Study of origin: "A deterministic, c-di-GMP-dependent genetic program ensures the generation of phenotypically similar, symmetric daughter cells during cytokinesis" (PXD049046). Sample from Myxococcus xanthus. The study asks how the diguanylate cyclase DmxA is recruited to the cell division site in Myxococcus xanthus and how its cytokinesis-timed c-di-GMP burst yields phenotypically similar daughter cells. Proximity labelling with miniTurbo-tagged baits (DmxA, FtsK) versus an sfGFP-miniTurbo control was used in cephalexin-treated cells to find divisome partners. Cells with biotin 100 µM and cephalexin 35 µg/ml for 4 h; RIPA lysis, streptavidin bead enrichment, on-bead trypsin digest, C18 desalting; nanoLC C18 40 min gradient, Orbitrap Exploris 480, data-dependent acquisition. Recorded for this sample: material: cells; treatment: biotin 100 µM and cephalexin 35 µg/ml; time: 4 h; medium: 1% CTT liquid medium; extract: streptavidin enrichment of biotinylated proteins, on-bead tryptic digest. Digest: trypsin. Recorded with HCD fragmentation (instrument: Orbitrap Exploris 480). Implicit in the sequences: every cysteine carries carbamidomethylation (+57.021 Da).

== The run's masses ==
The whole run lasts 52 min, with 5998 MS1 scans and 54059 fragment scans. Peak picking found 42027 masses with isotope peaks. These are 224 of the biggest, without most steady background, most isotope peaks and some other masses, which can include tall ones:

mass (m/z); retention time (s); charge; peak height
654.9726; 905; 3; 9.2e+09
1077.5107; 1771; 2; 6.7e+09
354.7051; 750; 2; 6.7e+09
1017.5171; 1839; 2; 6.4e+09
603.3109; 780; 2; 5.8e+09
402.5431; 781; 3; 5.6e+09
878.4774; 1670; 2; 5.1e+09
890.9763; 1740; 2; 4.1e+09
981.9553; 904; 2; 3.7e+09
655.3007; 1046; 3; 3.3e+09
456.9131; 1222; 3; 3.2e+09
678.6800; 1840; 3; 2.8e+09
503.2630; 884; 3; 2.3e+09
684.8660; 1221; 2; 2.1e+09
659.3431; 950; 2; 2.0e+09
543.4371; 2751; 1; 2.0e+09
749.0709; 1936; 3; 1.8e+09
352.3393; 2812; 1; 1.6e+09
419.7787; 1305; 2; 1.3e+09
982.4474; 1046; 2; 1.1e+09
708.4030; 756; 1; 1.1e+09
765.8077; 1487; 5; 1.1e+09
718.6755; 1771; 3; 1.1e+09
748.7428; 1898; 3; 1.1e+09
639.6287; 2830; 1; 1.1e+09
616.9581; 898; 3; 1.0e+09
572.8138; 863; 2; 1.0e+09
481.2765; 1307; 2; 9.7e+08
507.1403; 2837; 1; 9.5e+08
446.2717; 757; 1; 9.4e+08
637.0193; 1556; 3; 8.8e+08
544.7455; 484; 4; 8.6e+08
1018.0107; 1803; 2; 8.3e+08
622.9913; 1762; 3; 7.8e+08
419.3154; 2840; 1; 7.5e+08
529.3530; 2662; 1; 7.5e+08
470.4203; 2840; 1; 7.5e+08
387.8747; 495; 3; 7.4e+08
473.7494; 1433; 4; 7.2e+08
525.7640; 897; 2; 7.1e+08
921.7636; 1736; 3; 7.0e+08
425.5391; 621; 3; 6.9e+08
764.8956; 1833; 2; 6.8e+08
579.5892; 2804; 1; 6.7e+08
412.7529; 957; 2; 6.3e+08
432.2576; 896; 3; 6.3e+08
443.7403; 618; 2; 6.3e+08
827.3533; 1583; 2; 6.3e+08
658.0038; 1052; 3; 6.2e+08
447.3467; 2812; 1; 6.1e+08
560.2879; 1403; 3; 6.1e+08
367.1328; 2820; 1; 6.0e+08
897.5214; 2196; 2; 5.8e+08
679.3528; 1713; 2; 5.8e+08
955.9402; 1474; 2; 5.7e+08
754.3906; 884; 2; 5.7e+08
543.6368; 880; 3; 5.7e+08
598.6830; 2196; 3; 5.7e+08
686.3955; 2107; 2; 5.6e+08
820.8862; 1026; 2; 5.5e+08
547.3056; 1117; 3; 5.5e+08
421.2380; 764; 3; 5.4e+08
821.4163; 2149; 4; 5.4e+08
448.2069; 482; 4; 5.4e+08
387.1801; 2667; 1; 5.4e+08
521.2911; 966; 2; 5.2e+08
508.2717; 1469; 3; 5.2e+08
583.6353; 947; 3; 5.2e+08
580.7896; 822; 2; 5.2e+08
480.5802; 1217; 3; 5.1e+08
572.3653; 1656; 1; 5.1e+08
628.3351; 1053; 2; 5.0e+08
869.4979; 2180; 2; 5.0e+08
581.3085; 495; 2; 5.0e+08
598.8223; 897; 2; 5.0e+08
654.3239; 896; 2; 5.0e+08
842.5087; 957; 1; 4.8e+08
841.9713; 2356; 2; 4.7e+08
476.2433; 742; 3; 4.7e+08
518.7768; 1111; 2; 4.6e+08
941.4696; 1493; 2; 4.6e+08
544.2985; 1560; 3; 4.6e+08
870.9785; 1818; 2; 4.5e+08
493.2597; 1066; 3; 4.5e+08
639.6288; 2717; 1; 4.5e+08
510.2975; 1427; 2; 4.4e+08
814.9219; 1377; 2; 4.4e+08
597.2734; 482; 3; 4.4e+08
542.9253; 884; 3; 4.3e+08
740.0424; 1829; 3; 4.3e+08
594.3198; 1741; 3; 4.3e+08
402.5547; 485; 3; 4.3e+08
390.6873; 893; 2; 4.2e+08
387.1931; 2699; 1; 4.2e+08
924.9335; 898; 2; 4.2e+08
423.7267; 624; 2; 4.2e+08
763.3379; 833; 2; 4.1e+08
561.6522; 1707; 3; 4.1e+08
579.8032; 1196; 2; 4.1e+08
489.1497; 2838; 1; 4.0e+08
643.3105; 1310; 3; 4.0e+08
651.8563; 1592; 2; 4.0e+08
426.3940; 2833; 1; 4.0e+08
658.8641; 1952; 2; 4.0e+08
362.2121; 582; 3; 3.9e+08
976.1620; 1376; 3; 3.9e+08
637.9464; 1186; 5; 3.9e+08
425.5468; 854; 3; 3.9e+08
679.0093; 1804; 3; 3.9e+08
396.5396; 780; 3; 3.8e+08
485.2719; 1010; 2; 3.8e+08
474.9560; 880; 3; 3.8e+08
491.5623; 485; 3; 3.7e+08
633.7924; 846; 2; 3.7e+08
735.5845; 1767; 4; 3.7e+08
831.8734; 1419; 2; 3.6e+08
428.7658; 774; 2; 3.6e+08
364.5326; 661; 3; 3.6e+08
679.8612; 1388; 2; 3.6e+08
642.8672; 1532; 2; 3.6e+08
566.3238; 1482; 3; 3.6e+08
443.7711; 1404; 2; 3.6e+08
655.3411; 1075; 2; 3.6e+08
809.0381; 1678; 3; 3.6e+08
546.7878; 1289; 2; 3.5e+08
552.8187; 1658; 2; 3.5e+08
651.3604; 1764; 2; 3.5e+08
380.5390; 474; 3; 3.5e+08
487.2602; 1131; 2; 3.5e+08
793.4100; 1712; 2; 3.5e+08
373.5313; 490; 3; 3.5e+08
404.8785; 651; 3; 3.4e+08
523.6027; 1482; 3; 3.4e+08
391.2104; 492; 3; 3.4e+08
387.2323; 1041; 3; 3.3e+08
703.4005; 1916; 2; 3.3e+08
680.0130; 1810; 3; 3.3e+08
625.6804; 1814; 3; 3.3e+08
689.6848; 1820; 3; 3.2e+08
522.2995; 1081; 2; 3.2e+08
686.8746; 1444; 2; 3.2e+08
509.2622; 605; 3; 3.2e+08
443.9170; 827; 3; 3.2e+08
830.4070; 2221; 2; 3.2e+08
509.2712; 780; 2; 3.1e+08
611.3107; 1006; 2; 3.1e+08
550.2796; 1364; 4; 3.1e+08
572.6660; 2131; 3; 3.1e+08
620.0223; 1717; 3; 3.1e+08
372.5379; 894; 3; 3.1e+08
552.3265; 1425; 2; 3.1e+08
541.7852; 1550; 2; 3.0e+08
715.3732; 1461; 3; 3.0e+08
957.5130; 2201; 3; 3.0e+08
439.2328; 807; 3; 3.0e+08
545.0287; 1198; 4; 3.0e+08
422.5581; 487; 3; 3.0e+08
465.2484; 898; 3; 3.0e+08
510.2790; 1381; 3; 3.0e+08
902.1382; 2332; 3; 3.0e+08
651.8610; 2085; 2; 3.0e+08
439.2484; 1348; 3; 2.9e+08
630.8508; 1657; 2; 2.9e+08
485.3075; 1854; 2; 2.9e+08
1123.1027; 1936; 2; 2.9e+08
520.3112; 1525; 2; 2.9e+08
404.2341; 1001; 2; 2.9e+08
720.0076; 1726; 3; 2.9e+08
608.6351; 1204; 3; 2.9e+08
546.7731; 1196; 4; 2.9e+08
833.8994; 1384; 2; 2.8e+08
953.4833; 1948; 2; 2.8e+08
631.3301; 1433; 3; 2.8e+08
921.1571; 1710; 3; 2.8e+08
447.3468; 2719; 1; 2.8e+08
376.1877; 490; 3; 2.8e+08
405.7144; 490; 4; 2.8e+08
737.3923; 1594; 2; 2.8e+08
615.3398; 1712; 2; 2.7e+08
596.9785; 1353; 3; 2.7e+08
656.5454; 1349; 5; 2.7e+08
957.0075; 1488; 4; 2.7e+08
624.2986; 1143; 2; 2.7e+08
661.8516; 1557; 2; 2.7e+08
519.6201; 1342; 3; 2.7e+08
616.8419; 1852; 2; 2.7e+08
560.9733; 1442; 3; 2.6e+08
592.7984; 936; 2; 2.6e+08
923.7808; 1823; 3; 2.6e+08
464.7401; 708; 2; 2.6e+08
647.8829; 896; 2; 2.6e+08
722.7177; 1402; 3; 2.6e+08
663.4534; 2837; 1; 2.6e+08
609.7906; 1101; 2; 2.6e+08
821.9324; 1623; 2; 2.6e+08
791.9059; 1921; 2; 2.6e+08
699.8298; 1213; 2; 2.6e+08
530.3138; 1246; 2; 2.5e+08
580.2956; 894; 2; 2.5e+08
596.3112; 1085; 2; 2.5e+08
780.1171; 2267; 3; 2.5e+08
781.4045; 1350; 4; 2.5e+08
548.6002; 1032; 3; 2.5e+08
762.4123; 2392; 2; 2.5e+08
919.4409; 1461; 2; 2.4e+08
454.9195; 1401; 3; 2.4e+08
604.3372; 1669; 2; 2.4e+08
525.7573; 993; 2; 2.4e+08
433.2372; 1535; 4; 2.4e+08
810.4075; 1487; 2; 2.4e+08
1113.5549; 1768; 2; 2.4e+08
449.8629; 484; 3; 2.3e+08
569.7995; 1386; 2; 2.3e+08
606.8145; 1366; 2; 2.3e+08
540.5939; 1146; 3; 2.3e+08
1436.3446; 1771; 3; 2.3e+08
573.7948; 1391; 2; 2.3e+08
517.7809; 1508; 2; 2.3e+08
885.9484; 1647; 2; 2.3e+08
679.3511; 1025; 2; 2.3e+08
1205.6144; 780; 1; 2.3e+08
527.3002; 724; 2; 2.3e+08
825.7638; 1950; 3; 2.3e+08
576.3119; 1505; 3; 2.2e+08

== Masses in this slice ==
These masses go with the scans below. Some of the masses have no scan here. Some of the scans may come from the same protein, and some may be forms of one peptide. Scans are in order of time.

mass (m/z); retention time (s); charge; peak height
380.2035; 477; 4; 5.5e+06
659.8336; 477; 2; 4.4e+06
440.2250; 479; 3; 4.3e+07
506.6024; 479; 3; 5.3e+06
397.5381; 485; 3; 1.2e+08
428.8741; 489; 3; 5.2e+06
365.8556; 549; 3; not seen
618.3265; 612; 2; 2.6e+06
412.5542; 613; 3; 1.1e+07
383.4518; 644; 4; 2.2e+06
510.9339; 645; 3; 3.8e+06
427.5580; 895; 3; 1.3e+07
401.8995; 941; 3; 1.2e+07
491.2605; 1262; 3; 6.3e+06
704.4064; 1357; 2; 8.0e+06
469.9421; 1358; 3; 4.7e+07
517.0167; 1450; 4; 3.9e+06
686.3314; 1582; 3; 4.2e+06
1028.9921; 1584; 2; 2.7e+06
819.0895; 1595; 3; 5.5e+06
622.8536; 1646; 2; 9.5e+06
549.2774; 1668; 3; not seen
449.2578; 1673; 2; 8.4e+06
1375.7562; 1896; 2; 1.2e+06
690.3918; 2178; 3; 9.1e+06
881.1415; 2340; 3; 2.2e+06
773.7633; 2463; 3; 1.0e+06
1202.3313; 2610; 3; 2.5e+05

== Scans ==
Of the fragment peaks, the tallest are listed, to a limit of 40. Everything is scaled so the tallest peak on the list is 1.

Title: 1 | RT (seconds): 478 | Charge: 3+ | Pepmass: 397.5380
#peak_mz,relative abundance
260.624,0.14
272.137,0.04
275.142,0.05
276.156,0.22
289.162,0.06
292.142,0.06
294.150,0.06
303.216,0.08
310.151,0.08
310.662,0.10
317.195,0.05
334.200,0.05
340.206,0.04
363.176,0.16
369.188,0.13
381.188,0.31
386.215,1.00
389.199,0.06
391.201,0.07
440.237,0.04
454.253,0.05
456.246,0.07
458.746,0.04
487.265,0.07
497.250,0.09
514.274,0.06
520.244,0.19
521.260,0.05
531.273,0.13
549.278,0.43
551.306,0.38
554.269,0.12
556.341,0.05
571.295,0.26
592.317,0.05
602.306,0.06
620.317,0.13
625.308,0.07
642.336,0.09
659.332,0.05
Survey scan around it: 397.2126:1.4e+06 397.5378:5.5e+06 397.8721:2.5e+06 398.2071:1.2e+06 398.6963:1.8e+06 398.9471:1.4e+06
Fragment annotation: 272.137 [y(2)-17]; 275.142 [b(6)^2+]; 289.162 [y(2)]; 292.142 [b(3)-18]; 310.151 [b(3)]; 310.662 [b(7)^2+]; 363.176 [b(4)-18]; 369.188 [y(3)-17]; 381.188 [b(4)]; 386.215 [y(3)]; 497.250 [y(4)-17]; 514.274 [y(4)]; 531.273 [b(6)-18]; 549.278 [b(6)]; 554.269 [y(5)-17]; 571.295 [y(5)]; 592.317 [a(7)]; 602.306 [b(7)-18]; 620.317 [b(7)]; 625.308 [y(6)-17]; 642.336 [y(6)]; 659.332 [b(8)-18]
First choice: AHTAPAAGQPNR, probability 0.98

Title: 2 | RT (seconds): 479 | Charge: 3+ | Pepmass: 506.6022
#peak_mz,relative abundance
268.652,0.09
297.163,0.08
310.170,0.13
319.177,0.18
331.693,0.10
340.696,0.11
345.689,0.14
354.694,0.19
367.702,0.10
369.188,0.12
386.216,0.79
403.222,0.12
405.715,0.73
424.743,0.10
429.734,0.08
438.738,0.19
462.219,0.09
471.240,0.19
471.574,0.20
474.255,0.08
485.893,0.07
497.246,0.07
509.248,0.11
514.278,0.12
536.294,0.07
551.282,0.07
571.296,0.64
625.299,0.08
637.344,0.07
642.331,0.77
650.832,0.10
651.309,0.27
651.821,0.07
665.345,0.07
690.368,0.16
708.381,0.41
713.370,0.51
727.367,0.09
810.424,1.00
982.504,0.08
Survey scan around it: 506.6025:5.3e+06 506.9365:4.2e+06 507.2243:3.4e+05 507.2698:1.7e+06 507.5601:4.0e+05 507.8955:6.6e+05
Against scan 1, the neutral mass is about 327.19 Da heavier. The peaks in common include scan 1's y(3), y(4), y(5) and y(6). Moved by the same mass, divided by the ion's charge: that scan's b(3) to 637.344 (b(6) here), b(4) to 708.381 (b(7) here), b(6)^2+ to 438.738 (b(9)^2+ here), b(7)^2+ to 474.255 (b(10)^2+ here).
Fragment annotation: 268.652 [b(5)^2+]; 310.170 [b(6)-18^2+]; 319.177 [b(6)^2+]; 345.689 [b(7)-18^2+]; 354.694 [b(7)^2+]; 369.188 [y(3)-17]; 386.216 [y(3)]; 403.222 [b(8)^2+]; 405.715 [y(8)^2+]; 429.734 [b(9)-18^2+]; 438.738 [b(9)^2+]; 474.255 [b(10)^2+]; 497.246 [y(4)-17]; 514.278 [y(4)]; 536.294 [b(5)]; 551.282 [y(11)-18^2+]; 571.296 [y(5)]; 625.299 [y(6)-17]; 637.344 [b(6)]; 642.331 [y(6)]; 650.832 [y(13)-18^2+]; 690.368 [b(7)-18]; 708.381 [b(7)]; 713.370 [y(7)]; 810.424 [y(8)]; 982.504 [y(10)]
First choice: AKQAHTAPAAGQPNR, probability 0.99

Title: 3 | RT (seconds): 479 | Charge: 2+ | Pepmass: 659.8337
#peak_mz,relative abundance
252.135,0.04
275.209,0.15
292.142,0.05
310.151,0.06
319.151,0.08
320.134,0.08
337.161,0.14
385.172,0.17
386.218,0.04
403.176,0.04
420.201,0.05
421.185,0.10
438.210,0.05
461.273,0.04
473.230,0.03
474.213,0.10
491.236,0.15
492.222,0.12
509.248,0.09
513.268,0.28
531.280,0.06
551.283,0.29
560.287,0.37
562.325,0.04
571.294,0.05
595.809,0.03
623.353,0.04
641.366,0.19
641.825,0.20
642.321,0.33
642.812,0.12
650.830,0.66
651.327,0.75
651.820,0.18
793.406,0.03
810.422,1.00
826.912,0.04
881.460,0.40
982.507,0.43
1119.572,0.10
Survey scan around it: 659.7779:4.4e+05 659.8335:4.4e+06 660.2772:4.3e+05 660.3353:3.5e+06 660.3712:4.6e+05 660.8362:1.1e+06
Compared with scan 1, this peptide measures about 128.06 Da heavier. Recurring here: that scan's y(3) and y(5). Shifted by that mass: scan 1's b(3) to 438.210 (b(4) here), b(4) to 509.248 (b(5) here).
Fragment annotation: 292.142 [int(AHT-18)]; 310.151 [int(AHT)]; 319.151 [b(3)-18]; 320.134 [b(3)-17]; 337.161 [b(3)]; 386.218 [y(3)]; 420.201 [b(4)-18]; 421.185 [b(4)-17]; 438.210 [b(4)]; 491.236 [b(5)-18]; 492.222 [b(5)-17]; 509.248 [b(5)]; 551.283 [y(11)-18^2+]; 560.287 [y(11)^2+]; 571.294 [y(5)]; 595.809 [y(12)^2+]; 650.830 [p-18^2+]; 651.327 [p-17^2+]; 810.422 [y(8)]; 881.460 [y(9)]; 982.507 [y(10)]; 1119.572 [y(11)]
First choice: QAHTAPAAGQPNR, probability 0.99

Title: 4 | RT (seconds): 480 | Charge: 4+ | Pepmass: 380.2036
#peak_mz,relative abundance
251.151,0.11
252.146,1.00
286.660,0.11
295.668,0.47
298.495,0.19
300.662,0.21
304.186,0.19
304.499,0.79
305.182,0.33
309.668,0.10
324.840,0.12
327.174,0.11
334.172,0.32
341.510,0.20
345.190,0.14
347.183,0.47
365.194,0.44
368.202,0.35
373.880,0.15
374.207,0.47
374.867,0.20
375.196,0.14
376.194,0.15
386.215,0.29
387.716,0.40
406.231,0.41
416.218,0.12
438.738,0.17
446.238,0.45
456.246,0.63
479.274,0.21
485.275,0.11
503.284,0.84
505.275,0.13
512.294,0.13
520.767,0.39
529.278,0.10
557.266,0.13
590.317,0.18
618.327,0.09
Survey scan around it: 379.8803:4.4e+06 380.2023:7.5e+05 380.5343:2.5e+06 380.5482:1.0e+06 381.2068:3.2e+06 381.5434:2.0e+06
Fragment annotation: 368.202 [y(3)-18]; 386.215 [y(3)]; 438.738 [b(9)^2+]
First choice: AKQAHTAPAAGQPNR, probability 0.60

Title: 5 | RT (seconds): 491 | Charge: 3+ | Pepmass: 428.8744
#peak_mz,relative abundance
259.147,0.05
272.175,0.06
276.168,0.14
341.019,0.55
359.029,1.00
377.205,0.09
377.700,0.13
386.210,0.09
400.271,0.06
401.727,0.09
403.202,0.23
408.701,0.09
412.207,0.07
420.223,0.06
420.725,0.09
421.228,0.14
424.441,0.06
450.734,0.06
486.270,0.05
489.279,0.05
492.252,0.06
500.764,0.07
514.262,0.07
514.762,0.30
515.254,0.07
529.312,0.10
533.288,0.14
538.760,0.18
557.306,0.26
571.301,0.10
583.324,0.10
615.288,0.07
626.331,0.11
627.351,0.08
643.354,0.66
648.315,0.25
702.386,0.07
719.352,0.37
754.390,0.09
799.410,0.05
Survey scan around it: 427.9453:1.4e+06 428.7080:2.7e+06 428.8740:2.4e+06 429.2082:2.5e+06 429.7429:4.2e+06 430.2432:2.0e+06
Fragment annotation: 259.147 [y(4)^2+]; 408.701 [y(7)^2+]; 538.760 [y(9)^2+]; 615.288 [y(5)-17]; 719.352 [y(6)]
First choice: AHPYPSDGRER, probability 0.90

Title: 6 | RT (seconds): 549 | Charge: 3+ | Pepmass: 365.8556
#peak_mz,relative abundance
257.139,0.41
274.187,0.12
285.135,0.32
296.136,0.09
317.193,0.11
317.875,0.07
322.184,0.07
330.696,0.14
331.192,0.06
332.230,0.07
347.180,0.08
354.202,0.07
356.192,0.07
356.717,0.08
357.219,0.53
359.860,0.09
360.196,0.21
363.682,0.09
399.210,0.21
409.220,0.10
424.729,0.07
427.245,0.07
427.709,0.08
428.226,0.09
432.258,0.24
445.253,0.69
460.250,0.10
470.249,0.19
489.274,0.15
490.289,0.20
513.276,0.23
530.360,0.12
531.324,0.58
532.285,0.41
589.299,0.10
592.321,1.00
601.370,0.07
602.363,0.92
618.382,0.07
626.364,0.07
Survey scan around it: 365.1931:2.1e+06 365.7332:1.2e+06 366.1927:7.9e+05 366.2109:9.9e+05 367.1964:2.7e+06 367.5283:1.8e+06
Fragment annotation: 274.187 [y(2)]; 363.682 [y(6)^2+]; 427.709 [y(8)^2+]; 460.250 [y(4)]; 589.299 [y(5)]
First choice: QLAGHEGEVR, probability 0.90

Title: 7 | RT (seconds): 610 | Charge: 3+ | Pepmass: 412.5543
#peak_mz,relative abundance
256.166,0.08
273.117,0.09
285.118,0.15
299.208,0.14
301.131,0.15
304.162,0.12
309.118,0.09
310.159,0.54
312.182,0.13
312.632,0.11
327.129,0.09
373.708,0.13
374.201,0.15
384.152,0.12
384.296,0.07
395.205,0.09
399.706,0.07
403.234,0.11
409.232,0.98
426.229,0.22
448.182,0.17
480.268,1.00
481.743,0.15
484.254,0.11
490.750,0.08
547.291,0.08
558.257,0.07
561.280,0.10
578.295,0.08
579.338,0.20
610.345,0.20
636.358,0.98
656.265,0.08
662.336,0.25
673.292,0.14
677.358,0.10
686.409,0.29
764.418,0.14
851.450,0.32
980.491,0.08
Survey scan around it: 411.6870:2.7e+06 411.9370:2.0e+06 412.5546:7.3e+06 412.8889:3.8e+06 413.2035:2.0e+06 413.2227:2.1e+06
Fragment annotation: 256.166 [b(3)]; 312.182 [y(2)]; 374.201 [y(7)-17^2+]; 409.232 [y(3)]; 426.229 [y(8)^2+]; 480.268 [y(4)]; 481.743 [y(9)-18^2+]; 490.750 [y(9)^2+]; 547.291 [y(10)^2+]; 579.338 [y(5)]; 636.358 [y(6)]; 764.418 [y(7)]; 851.450 [y(8)]; 980.491 [y(9)]
First choice: AALESQGVAPHR, probability 0.99

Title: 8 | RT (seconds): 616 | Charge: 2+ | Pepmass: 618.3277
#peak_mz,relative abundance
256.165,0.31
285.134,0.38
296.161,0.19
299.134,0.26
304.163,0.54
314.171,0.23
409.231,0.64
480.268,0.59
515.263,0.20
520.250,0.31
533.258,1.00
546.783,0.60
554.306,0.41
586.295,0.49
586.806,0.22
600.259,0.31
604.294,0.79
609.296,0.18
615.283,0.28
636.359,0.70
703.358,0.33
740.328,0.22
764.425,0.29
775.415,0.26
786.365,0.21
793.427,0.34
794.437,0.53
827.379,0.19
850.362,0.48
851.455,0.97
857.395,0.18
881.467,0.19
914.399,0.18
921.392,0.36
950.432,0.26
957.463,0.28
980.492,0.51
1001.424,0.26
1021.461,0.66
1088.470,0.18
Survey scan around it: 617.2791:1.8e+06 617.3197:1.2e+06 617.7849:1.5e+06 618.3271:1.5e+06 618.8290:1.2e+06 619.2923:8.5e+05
The same neutral mass as scan 7, in a different charge state and at about the same time. Recurring here: that scan's b(3), y(3), y(4), y(6), y(7), y(8) and y(9).
Fragment annotation: 256.165 [b(3)]; 296.161 [int(ALE-18)]; 314.171 [int(ALE)]; 409.231 [y(3)]; 480.268 [y(4)]; 636.359 [y(6)]; 764.425 [y(7)]; 851.455 [y(8)]; 980.492 [y(9)]
First choice: AALESQGVAPHR, probability 0.99

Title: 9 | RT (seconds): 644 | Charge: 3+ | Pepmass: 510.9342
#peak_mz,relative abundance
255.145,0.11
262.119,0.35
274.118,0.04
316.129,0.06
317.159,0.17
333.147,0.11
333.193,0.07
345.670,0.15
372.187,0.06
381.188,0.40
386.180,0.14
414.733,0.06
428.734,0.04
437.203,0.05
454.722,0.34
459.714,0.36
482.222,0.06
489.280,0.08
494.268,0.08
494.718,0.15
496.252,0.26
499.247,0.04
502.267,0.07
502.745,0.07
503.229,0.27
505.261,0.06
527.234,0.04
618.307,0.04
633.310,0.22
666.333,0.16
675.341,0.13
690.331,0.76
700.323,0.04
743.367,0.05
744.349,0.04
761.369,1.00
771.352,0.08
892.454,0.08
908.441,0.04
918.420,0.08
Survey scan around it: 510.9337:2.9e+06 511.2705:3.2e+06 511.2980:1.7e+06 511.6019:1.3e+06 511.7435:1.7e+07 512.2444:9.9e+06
Fragment annotation: 372.187 [b(6)^2+]; 428.734 [b(7)^2+]; 489.280 [y(4)]; 505.261 [p-17^3+]; 666.333 [y(11)^2+]; 675.341 [y(6)]; 743.367 [b(6)]
First choice: AKEREELGENVTR, probability 0.90
Likely interfering peptide: NFAGHYSAR (2+), giving 262.119 [b(2)]; 496.252 [y(4)]; 527.234 [b(5)]; 633.310 [y(5)]; 690.331 [y(6)]; 761.369 [y(7)]; 908.441 [y(8)]

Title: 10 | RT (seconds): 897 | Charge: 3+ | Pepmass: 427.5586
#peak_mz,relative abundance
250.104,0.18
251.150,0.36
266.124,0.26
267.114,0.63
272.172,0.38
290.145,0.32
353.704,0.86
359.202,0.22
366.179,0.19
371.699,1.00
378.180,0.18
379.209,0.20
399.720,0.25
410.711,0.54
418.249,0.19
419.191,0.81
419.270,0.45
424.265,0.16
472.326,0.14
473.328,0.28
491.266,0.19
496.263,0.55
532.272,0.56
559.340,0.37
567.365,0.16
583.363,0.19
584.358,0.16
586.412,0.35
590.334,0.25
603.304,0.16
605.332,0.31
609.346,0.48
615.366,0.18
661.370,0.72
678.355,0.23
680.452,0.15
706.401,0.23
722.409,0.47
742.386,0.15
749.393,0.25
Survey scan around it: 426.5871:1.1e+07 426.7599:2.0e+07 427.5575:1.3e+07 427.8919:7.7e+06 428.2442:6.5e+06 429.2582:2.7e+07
Fragment annotation: 290.145 [y(2)]; 366.179 [int(HID)]; 379.209 [b(3)]; 419.191 [y(3)]; 496.263 [b(9)^2+]; 532.272 [y(4)]; 603.304 [y(5)]; 678.355 [b(6)]; 749.393 [b(7)]
First choice: LQHIDAAIEDR, probability 0.98

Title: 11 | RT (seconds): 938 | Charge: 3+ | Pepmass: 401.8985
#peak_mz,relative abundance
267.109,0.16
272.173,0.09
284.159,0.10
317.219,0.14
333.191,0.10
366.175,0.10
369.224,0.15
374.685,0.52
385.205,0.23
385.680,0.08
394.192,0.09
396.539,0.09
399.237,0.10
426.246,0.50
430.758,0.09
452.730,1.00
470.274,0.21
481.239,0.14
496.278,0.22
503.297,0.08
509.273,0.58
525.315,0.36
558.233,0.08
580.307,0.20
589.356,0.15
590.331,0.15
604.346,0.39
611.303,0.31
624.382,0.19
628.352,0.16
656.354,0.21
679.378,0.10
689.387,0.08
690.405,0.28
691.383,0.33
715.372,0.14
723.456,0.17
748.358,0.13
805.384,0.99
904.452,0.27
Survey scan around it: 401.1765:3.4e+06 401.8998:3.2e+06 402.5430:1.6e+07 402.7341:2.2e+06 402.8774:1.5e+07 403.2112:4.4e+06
Fragment annotation: 272.173 [y(2)]; 366.175 [int(EHV)]; 369.224 [y(3)]; 426.246 [y(4)]; 430.758 [y(8)^2+]; 481.239 [b(4)]; 525.315 [y(5)]; 580.307 [b(5)]; 624.382 [y(6)]; 679.378 [b(6)]; 723.456 [y(7)]
First choice: TLEHVVVGPPR, probability 0.99
Likely interfering peptide: STLVGHDTFTK (3+), giving 496.278 [y(4)]; 611.303 [y(5)]; 748.358 [y(6)]; 805.384 [y(7)]; 904.452 [y(8)]

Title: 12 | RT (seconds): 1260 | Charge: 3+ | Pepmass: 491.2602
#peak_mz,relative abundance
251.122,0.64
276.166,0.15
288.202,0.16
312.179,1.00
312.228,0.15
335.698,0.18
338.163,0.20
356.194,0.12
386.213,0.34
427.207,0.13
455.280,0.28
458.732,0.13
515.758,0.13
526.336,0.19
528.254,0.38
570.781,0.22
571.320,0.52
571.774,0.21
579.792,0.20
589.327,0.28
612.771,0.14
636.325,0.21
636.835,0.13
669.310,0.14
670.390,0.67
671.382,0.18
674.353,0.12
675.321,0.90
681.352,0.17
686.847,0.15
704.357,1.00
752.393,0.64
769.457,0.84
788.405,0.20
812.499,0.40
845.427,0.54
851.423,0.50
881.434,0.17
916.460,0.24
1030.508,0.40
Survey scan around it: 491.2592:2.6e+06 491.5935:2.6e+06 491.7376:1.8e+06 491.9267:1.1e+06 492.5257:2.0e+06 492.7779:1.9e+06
Fragment annotation: 312.179 [y(2)]; 338.163 [y(5)^2+]; 356.194 [int(LQN)]; 427.207 [y(3)]; 458.732 [y(8)^2+]; 515.758 [y(9)^2+]; 528.254 [y(4)]; 570.781 [y(10)-18^2+]; 579.792 [y(10)^2+]; 636.325 [y(11)^2+]; 675.321 [y(5)]; 686.847 [y(12)^2+]; 788.405 [y(6)]; 845.427 [y(7)]; 916.460 [y(8)]; 1030.508 [y(9)]
First choice: VTLQNAGIFTDHR, probability 0.99

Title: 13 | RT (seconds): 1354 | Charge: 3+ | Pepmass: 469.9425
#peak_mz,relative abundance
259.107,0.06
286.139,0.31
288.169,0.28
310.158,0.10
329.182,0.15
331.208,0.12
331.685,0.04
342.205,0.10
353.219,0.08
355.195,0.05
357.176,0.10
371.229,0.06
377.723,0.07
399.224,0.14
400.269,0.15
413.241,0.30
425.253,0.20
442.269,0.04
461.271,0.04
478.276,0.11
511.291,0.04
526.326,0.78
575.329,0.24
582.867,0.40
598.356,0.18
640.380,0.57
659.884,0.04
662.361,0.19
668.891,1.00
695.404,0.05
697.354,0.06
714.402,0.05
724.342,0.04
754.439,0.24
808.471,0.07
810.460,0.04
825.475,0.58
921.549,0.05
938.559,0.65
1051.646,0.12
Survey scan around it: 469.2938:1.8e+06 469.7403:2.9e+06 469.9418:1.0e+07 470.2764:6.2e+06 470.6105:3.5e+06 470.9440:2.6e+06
Fragment annotation: 286.139 [int(GDL)]; 329.182 [a(4)]; 342.205 [int(DLI)]; 357.176 [b(4)]; 377.723 [y(4)^2+]; 399.224 [int(GDLI)]; 400.269 [y(3)]; 413.241 [y(5)^2+]; 461.271 [y(6)-17^2+]; 526.326 [y(7)^2+]; 582.867 [y(8)^2+]; 640.380 [y(9)^2+]; 659.884 [y(10)-18^2+]; 668.891 [y(10)^2+]; 695.404 [int(LAK(bio)R)]; 754.439 [y(4)]; 825.475 [y(5)]; 938.559 [y(6)]; 1051.646 [y(7)]
First choice: AGDLILAK(bio)RPK, probability 0.90

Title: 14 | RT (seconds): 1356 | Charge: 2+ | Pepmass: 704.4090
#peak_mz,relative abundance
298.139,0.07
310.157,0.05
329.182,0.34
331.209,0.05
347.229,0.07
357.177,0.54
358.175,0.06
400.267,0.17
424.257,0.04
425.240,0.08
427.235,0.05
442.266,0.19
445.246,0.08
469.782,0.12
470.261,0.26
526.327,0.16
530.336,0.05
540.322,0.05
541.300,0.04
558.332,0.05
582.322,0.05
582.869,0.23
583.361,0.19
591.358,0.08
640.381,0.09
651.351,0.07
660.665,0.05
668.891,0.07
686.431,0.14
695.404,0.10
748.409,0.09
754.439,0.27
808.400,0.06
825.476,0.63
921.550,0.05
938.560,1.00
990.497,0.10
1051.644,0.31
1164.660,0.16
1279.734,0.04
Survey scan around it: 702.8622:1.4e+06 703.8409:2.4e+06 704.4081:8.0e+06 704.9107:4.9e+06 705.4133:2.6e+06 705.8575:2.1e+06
Same neutral mass as scan 13, at another charge and at about the same time. Recurring here: that scan's y(4), y(5), y(6), y(7), y(7)^2+, y(8)^2+, y(9)^2+ and y(10)^2+.
Fragment annotation: 329.182 [a(4)]; 357.177 [b(4)]; 400.267 [y(3)]; 442.266 [a(5)]; 469.782 [y(6)^2+]; 470.261 [b(5)]; 526.327 [y(7)^2+]; 582.869 [y(8)^2+]; 640.381 [y(9)^2+]; 668.891 [y(10)^2+]; 695.404 [p-18^2+]; 754.439 [y(4)]; 825.476 [y(5)]; 938.560 [y(6)]; 1051.644 [y(7)]; 1164.660 [b(9)]
First choice: AGDLILAK(bio)RPK, probability 0.90

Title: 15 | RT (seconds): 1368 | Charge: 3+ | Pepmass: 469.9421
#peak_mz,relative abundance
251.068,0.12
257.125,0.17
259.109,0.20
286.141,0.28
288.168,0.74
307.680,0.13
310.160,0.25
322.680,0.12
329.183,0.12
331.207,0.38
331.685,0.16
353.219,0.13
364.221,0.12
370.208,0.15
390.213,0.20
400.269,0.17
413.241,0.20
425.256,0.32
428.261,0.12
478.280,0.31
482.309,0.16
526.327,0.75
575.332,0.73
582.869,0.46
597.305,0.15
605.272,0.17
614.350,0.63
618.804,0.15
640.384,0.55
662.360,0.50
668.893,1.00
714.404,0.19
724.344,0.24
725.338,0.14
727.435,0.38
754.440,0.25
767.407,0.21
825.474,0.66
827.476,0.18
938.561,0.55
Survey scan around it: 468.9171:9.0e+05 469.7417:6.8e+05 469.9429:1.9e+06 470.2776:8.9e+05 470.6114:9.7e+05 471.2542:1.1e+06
Same neutral mass as scan 14, at another charge and at about the same time. The peaks in common include scan 14's y(3), y(4), y(5), y(6), y(7)^2+, y(8)^2+, y(9)^2+ and y(10)^2+.
Fragment annotation: 286.141 [int(GDL)]; 400.269 [y(3)]; 413.241 [y(5)^2+]; 526.327 [y(7)^2+]; 582.869 [y(8)^2+]; 640.384 [y(9)^2+]; 668.893 [y(10)^2+]; 754.440 [y(4)]; 825.474 [y(5)]; 938.561 [y(6)]
First choice: AGDLILAK(bio)RPK, probability 0.90

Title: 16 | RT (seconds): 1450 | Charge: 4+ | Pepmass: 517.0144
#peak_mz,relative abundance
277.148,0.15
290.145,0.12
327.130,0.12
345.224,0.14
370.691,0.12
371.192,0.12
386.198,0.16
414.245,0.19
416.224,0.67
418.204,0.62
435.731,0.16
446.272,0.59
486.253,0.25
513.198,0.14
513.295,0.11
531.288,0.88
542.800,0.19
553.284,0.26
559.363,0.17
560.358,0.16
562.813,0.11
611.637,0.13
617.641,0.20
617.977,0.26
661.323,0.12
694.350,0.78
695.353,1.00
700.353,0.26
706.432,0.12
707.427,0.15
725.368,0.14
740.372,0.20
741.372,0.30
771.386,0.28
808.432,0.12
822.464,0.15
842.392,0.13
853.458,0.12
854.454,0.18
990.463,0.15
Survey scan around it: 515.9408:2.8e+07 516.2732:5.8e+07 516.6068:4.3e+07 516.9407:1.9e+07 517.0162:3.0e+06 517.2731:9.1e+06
Fragment annotation: 277.148 [y(5)^2+]; 386.198 [y(7)^2+]; 416.224 [y(4)]; 435.731 [y(8)^2+]; 486.253 [y(9)^2+]; 542.800 [y(10)^2+]; 553.284 [y(5)]; 617.641 [y(17)^3+]; 617.977 [y(17)^3+ isotope]; 700.353 [y(6)]; 771.386 [y(7)]
First choice: TLEGHEQSVLTVAFHPSGR, probability 0.90

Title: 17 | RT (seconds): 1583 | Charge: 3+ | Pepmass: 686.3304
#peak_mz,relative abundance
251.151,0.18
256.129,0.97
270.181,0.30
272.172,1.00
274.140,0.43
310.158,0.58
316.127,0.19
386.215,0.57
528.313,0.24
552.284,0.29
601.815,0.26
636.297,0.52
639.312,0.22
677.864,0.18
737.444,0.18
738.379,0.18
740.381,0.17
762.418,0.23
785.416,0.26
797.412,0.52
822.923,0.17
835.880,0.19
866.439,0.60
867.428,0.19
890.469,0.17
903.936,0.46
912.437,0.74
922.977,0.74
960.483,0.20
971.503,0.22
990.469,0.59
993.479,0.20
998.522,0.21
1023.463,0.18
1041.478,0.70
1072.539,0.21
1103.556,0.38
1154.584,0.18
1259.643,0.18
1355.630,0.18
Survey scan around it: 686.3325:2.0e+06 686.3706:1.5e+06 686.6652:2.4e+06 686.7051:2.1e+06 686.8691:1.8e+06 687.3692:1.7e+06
Fragment annotation: 256.129 [b(3)-18]; 272.172 [y(2)]; 274.140 [b(3)]; 316.127 [int(WE)]; 386.215 [y(3)]; 740.381 [y(4)]; 797.412 [y(5)]; 835.880 [y(12)^2+]; 912.437 [y(6)]; 1023.463 [y(7)-18]; 1041.478 [y(7)]; 1355.630 [y(10)]
First choice: SSVIWENSLEDGK(bio)NPR, probability 0.90

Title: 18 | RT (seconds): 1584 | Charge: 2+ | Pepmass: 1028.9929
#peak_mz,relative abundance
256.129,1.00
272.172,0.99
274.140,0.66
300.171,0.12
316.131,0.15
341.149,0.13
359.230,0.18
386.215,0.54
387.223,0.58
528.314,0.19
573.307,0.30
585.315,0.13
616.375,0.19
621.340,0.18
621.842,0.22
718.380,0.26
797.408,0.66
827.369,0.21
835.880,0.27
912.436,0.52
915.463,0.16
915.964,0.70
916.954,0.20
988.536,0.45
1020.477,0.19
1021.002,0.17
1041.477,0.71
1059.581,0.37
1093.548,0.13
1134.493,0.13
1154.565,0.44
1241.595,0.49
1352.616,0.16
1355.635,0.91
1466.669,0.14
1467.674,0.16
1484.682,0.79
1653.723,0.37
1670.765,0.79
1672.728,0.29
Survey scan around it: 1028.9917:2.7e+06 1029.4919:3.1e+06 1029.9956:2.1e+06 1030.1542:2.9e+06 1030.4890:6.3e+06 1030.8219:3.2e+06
The same neutral mass as scan 17, in a different charge state and at about the same time. Recurring here: that scan's b(3), y(2), y(3), y(5), y(6), y(7), y(10) and y(12)^2+.
Fragment annotation: 256.129 [b(3)-18]; 272.172 [y(2)]; 274.140 [b(3)]; 300.171 [int(IW)]; 316.131 [int(WE)]; 359.230 [a(4)]; 386.215 [y(3)]; 387.223 [b(4)]; 573.307 [b(5)]; 797.408 [y(5)]; 835.880 [y(12)^2+]; 912.436 [y(6)]; 1020.477 [p-17^2+]; 1041.477 [y(7)]; 1154.565 [y(8)]; 1241.595 [y(9)]; 1355.635 [y(10)]; 1466.669 [y(11)-18]; 1467.674 [y(11)-18 isotope]; 1484.682 [y(11)]; 1653.723 [y(12)-17]; 1670.765 [y(12)]
First choice: SSVIWENSLEDGK(bio)NPR, probability 0.90

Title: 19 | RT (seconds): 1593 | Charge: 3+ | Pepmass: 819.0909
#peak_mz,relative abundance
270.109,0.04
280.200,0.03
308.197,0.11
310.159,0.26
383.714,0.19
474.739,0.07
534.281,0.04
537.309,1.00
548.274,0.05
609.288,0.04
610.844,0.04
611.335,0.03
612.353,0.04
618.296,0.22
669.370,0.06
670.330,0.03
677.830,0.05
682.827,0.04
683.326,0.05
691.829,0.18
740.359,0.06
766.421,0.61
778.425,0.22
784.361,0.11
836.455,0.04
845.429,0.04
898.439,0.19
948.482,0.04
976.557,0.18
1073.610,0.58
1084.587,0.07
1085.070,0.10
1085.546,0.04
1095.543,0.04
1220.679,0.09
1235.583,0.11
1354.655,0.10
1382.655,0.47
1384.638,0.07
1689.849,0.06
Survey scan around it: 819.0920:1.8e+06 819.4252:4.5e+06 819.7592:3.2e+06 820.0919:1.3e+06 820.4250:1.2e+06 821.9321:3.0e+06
Fragment annotation: 270.109 [b(3)-18]; 308.197 [int(PPL)]; 383.714 [y(8)^2+]; 537.309 [y(11)^2+]; 609.288 [b(9)-18^2+]; 610.844 [y(12)^2+]; 612.353 [y(6)]; 618.296 [b(9)^2+]; 669.370 [y(7)]; 682.827 [b(10)-18^2+]; 683.326 [b(10)-18^2+ isotope]; 691.829 [b(10)^2+]; 740.359 [b(11)^2+]; 766.421 [y(8)]; 784.361 [b(7)]; 836.455 [y(14)^2+]; 845.429 [b(13)^2+]; 976.557 [y(10)]; 1073.610 [y(11)]; 1084.587 [y(18)^2+]; 1220.679 [y(12)]; 1235.583 [b(9)]; 1354.655 [a(10)]; 1382.655 [b(10)]; 1689.849 [b(13)]
First choice: ASEPERNPK(bio)FPPLPGPAPTAR, probability 0.35

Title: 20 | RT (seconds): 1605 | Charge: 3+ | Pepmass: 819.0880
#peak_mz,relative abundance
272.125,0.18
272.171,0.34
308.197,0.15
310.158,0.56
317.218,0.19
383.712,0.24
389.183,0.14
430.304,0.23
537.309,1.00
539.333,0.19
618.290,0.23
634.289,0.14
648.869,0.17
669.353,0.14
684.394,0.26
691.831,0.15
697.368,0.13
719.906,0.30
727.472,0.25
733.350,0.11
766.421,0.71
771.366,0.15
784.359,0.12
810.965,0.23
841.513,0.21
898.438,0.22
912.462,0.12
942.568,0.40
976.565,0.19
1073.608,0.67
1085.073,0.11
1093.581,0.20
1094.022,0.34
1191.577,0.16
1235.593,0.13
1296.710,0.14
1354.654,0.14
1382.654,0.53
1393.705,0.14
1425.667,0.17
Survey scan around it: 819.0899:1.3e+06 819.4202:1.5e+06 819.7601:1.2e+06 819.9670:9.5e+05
Fragment annotation: 308.197 [int(PPL)]; 383.712 [y(8)^2+]; 537.309 [y(11)^2+]; 618.290 [b(9)^2+]; 691.831 [b(10)^2+]; 766.421 [y(8)]; 784.359 [b(7)]; 976.565 [y(10)]; 1073.608 [y(11)]; 1235.593 [b(9)]; 1354.654 [a(10)]; 1382.654 [b(10)]
First choice: ASEPERNPK(bio)FPPLPGPAPTAR, probability 0.35

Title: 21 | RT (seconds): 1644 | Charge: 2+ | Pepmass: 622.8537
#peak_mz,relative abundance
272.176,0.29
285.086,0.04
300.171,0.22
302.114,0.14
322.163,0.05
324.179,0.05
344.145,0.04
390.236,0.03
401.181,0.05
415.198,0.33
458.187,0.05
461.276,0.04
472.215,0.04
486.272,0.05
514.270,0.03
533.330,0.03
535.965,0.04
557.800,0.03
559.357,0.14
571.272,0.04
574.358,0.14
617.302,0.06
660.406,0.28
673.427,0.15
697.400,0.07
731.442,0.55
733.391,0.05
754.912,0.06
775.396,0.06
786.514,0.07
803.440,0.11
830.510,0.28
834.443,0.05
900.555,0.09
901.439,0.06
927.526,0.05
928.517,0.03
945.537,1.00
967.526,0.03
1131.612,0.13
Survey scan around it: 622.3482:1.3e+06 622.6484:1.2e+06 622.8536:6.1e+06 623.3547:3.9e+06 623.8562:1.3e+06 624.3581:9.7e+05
Fragment annotation: 272.176 [a(2)]; 300.171 [b(2)]; 302.114 [int(WD)]; 401.181 [int(WDV)]; 415.198 [b(3)]; 486.272 [a(4)]; 514.270 [b(4)]; 557.800 [y(10)-17^2+]; 559.357 [y(5)]; 660.406 [y(6)]; 731.442 [y(7)]; 830.510 [y(8)]; 927.526 [y(9)-18]; 928.517 [y(9)-17]; 945.537 [y(9)]; 1131.612 [y(10)]
First choice: IWDVATGTLIR, probability 0.99

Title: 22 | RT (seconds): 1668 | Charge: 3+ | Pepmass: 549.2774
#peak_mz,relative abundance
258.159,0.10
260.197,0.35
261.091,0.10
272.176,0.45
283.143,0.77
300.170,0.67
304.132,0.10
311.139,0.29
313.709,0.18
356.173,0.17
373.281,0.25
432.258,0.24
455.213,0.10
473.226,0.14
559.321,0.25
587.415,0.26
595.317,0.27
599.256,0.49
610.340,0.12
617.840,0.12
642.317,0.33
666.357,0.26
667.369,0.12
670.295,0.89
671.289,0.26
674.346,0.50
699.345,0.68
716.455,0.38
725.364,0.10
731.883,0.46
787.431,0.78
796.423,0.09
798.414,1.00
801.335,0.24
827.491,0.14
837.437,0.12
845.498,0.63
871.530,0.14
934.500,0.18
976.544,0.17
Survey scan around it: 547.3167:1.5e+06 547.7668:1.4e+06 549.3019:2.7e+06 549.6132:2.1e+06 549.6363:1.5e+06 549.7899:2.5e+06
Fragment annotation: 260.197 [y(2)]; 356.173 [b(3)]; 373.281 [y(3)]; 473.226 [int(EETL)]; 587.415 [y(5)]; 599.256 [b(5)]; 670.295 [b(6)]; 716.455 [y(6)]; 801.335 [b(7)]; 827.491 [y(7)-18]; 845.498 [y(7)]; 976.544 [y(8)]
First choice: AHFQDAMEETLILK, probability 0.99

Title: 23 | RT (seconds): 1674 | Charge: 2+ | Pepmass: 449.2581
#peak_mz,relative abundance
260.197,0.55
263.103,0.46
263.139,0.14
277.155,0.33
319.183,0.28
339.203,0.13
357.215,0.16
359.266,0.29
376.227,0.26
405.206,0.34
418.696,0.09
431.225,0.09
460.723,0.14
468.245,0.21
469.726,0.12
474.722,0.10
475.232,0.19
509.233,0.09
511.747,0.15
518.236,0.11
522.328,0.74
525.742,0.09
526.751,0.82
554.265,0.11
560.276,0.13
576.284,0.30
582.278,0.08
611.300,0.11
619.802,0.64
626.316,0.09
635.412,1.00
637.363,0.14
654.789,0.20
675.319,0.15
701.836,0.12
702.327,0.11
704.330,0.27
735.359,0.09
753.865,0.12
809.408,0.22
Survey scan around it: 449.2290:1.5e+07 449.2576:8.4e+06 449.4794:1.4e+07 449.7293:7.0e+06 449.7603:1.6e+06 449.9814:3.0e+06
Fragment annotation: 260.197 [y(2)]; 263.103 [b(2)]; 359.266 [y(3)]; 522.328 [y(4)]; 635.412 [y(5)]
First choice: DFLYVLK, probability 0.99

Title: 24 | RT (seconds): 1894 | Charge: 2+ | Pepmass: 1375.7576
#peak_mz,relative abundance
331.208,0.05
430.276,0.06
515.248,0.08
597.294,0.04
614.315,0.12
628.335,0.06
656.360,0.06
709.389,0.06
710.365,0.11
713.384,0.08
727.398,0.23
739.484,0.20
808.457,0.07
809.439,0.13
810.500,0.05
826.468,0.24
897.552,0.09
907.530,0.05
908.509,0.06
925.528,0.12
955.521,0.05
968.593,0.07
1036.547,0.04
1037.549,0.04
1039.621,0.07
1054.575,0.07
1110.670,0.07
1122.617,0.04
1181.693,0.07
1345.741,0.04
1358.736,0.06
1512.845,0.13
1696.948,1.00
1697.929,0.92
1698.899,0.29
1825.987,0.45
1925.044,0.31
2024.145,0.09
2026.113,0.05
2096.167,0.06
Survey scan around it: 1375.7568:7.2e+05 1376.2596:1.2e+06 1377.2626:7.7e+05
Fragment annotation: 331.208 [y(3)]; 430.276 [y(4)]; 656.360 [b(6)]; 709.389 [b(7)-18]; 710.365 [b(7)-17]; 727.398 [b(7)]; 739.484 [y(7)]; 808.457 [b(8)-18]; 809.439 [b(8)-17]; 826.468 [b(8)]; 897.552 [y(9)]; 907.530 [b(9)-18]; 908.509 [b(9)-17]; 925.528 [b(9)]; 968.593 [y(10)]; 1036.547 [b(10)-18]; 1037.549 [b(10)-17]; 1039.621 [y(11)]; 1054.575 [b(10)]; 1110.670 [y(12)]; 1181.693 [y(13)]; 1512.845 [y(16)]; 1696.948 [y(18)]; 1825.987 [y(19)]; 1925.044 [y(20)]; 2024.145 [y(21)]
First choice: VIVNTEAVVEPSPAYAAAASAPVIVVGR, probability 0.99

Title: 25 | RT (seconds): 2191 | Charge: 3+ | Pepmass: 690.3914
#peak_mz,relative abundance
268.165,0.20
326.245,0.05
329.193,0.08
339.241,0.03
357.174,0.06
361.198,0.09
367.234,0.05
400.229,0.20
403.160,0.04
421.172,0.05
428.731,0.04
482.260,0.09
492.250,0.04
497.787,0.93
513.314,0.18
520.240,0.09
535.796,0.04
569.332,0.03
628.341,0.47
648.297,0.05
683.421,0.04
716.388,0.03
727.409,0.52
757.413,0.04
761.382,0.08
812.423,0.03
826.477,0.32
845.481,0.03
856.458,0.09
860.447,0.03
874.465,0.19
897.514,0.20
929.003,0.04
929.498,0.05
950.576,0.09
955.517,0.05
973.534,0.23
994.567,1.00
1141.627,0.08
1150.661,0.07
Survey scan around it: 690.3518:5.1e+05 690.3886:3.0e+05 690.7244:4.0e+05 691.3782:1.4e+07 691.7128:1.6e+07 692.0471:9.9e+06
Fragment annotation: none
First choice: no confident match

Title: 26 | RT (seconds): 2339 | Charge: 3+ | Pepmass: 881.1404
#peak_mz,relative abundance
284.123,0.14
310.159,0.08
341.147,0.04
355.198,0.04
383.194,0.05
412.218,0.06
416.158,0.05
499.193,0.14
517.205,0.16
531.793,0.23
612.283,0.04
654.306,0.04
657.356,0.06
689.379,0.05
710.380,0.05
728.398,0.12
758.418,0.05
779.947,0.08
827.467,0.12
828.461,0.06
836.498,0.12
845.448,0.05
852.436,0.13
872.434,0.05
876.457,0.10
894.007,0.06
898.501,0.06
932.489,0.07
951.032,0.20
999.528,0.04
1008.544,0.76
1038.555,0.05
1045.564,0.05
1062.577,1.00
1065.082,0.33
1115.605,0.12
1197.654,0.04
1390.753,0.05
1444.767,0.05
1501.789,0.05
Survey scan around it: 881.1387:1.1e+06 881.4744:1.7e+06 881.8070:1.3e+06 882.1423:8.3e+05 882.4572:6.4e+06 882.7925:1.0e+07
Fragment annotation: 284.123 [int(EGP)]; 341.147 [int(GPEG)]; 383.194 [int(PEGV)]; 531.793 [y(9)^2+]; 657.356 [b(8)]; 689.379 [y(6)]; 710.380 [b(9)-18]; 728.398 [b(9)]; 827.467 [b(10)]; 852.436 [y(7)]; 898.501 [b(11)]; 1045.564 [y(9)-17]; 1062.577 [y(9)]; 1197.654 [b(14)]; 1444.767 [y(13)]; 1501.789 [y(14)]
First choice: VAGASSLAAVALEGPEGVPLYCLAVAR, probability 0.90

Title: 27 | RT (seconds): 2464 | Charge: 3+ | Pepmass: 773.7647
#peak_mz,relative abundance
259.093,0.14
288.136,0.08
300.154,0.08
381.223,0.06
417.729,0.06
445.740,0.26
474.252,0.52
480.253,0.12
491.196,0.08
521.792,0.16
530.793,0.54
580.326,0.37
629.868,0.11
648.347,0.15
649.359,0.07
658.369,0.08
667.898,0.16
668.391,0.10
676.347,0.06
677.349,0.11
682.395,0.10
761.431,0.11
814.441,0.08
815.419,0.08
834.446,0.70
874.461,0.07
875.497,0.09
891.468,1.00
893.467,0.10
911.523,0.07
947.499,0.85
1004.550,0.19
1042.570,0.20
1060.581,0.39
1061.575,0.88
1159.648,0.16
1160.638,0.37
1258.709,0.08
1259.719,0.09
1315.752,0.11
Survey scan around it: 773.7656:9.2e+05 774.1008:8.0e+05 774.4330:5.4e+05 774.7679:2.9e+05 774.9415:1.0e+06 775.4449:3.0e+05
Fragment annotation: 300.154 [int(LEG)]; 381.223 [b(8)^2+]; 417.729 [y(8)^2+]; 445.740 [b(9)^2+]; 474.252 [b(10)^2+]; 480.253 [b(5)]; 521.792 [b(11)-18^2+]; 530.793 [b(11)^2+]; 580.326 [b(12)^2+]; 629.868 [b(13)^2+]; 648.347 [b(7)]; 649.359 [b(14)-18^2+]; 658.369 [b(14)^2+]; 761.431 [b(8)]; 834.446 [y(8)]; 891.468 [y(9)]; 911.523 [y(19)-18^2+]; 947.499 [b(10)]; 1004.550 [y(10)]; 1042.570 [b(11)-18]; 1060.581 [b(11)]; 1061.575 [y(11)]; 1159.648 [b(12)]; 1160.638 [y(12)]; 1258.709 [b(13)]; 1259.719 [y(13)]; 1315.752 [b(14)]
First choice: HGATLPALEGLVVGLGPGSFTGLR, probability 0.90

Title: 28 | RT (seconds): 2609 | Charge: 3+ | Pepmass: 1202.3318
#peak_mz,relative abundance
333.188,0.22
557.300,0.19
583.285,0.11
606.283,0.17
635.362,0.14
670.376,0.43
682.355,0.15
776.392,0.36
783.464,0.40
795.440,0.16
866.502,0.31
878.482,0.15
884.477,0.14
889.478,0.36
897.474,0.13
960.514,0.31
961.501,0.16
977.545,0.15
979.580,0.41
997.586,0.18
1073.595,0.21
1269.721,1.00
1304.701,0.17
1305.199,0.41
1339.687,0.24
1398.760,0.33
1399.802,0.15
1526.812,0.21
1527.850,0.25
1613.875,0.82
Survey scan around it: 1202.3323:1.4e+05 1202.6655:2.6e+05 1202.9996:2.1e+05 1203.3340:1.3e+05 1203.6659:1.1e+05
Fragment annotation: 333.188 [y(3)]; 557.300 [b(6)]; 583.285 [int(PTGAQQ)]; 606.283 [y(6)]; 635.362 [y(13)^2+]; 670.376 [b(7)]; 776.392 [y(8)]; 783.464 [b(8)]; 866.502 [b(9)-18]; 889.478 [y(9)]; 960.514 [y(10)]; 979.580 [b(10)-18]; 997.586 [b(10)]; 1073.595 [y(11)]; 1269.721 [y(13)]; 1304.701 [y(26)^2+]; 1305.199 [y(26)^2+ isotope]; 1398.760 [y(14)]; 1526.812 [y(15)]; 1613.875 [y(16)]
First choice: ASGELVLITLPTGAQQVLTVSQEPVIALGLSADGTR, probability 0.90

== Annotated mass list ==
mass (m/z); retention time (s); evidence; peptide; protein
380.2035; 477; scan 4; AKQAHTAPAAGQPNR (uncertain); Uncharacterized protein (Q1D4F5), if the peptide is right
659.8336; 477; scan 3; QAHTAPAAGQPNR; Uncharacterized protein (Q1D4F5)
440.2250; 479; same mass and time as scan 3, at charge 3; QAHTAPAAGQPNR; Uncharacterized protein (Q1D4F5)
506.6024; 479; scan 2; AKQAHTAPAAGQPNR; Uncharacterized protein (Q1D4F5)
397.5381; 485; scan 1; AHTAPAAGQPNR; Uncharacterized protein (Q1D4F5)
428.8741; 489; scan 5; AHPYPSDGRER; WD domain G-beta repeat protein (Q1DBR3)
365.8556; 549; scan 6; QLAGHEGEVR; WD domain G-beta repeat protein (Q1DBR3)
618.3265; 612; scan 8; AALESQGVAPHR; tsaB
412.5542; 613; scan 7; AALESQGVAPHR; tsaB
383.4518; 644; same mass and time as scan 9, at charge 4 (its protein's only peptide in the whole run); AKEREELGENVTR; Uncharacterized protein (A0A4Y6B3E1) (rests on one peptide)
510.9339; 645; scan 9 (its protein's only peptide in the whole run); AKEREELGENVTR; Uncharacterized protein (A0A4Y6B3E1) (rests on one peptide)
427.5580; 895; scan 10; LQHIDAAIEDR; Uncharacterized protein (Q1D4F5)
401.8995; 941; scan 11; TLEHVVVGPPR; tsaB
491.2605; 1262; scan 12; VTLQNAGIFTDHR; Molecular chaperone DnaJ (A0AAE6KUW9)
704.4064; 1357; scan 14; AGDLILAK(bio)RPK; Uncharacterized protein (Q1D4F5)
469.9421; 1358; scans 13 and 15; AGDLILAK(bio)RPK; Uncharacterized protein (Q1D4F5)
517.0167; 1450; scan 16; TLEGHEQSVLTVAFHPSGR; WD domain G-beta repeat protein (Q1DBR3)
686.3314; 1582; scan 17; SSVIWENSLEDGK(bio)NPR; Molecular chaperone DnaJ (A0AAE6KUW9)
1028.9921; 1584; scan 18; SSVIWENSLEDGK(bio)NPR; Molecular chaperone DnaJ (A0AAE6KUW9)
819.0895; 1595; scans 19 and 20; ASEPERNPK(bio)FPPLPGPAPTAR (only a guess); tsaB, if the peptide is right
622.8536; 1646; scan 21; IWDVATGTLIR; WD domain G-beta repeat protein (Q1DBR3)
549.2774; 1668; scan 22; AHFQDAMEETLILK; WD domain G-beta repeat protein (Q1DBR3)
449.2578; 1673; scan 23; DFLYVLK; WD domain G-beta repeat protein (Q1DBR3)
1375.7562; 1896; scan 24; VIVNTEAVVEPSPAYAAAASAPVIVVGR; WD domain G-beta repeat protein (Q1DBR3)
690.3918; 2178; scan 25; unknown; -
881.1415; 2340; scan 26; VAGASSLAAVALEGPEGVPLYCLAVAR; tsaB
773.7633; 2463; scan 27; HGATLPALEGLVVGLGPGSFTGLR; tsaB
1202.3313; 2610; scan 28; ASGELVLITLPTGAQQVLTVSQEPVIALGLSADGTR; WD domain G-beta repeat protein (Q1DBR3)

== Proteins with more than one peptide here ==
- Scans 1, 2, 3, 10, 13, 14 and 15: 5 peptides of Uncharacterized protein (MXAN_4293, Q1D4F5). These scans cover residues 64-89 and 101-111 of its 157 residues. Scan 4 may belong here too.
- Scans 5, 6, 16, 21, 22, 23, 24 and 28: 8 peptides of WD domain G-beta repeat protein (MXAN_1658, Q1DBR3). These scans cover residues 148-168, 243-261, 364-374, 589-652, 750-763 and 776-782 of its 786 residues.
- Scans 7, 8, 11, 26 and 27: 4 peptides of tRNA (Adenosine(37)-N6)-threonylcarbamoyltransferase complex dimerization subunit type 1 TsaB (tsaB, A0A7Y4HH81). These scans cover residues 37-47, 64-87, 104-130 and 182-193 of its 255 residues. Scans 19 and 20 may belong here too.
- Scans 12, 17 and 18: 2 peptides of Molecular chaperone DnaJ (BHS09_30075, A0AAE6KUW9). These scans cover residues 242-254 and 294-309 of its 340 residues.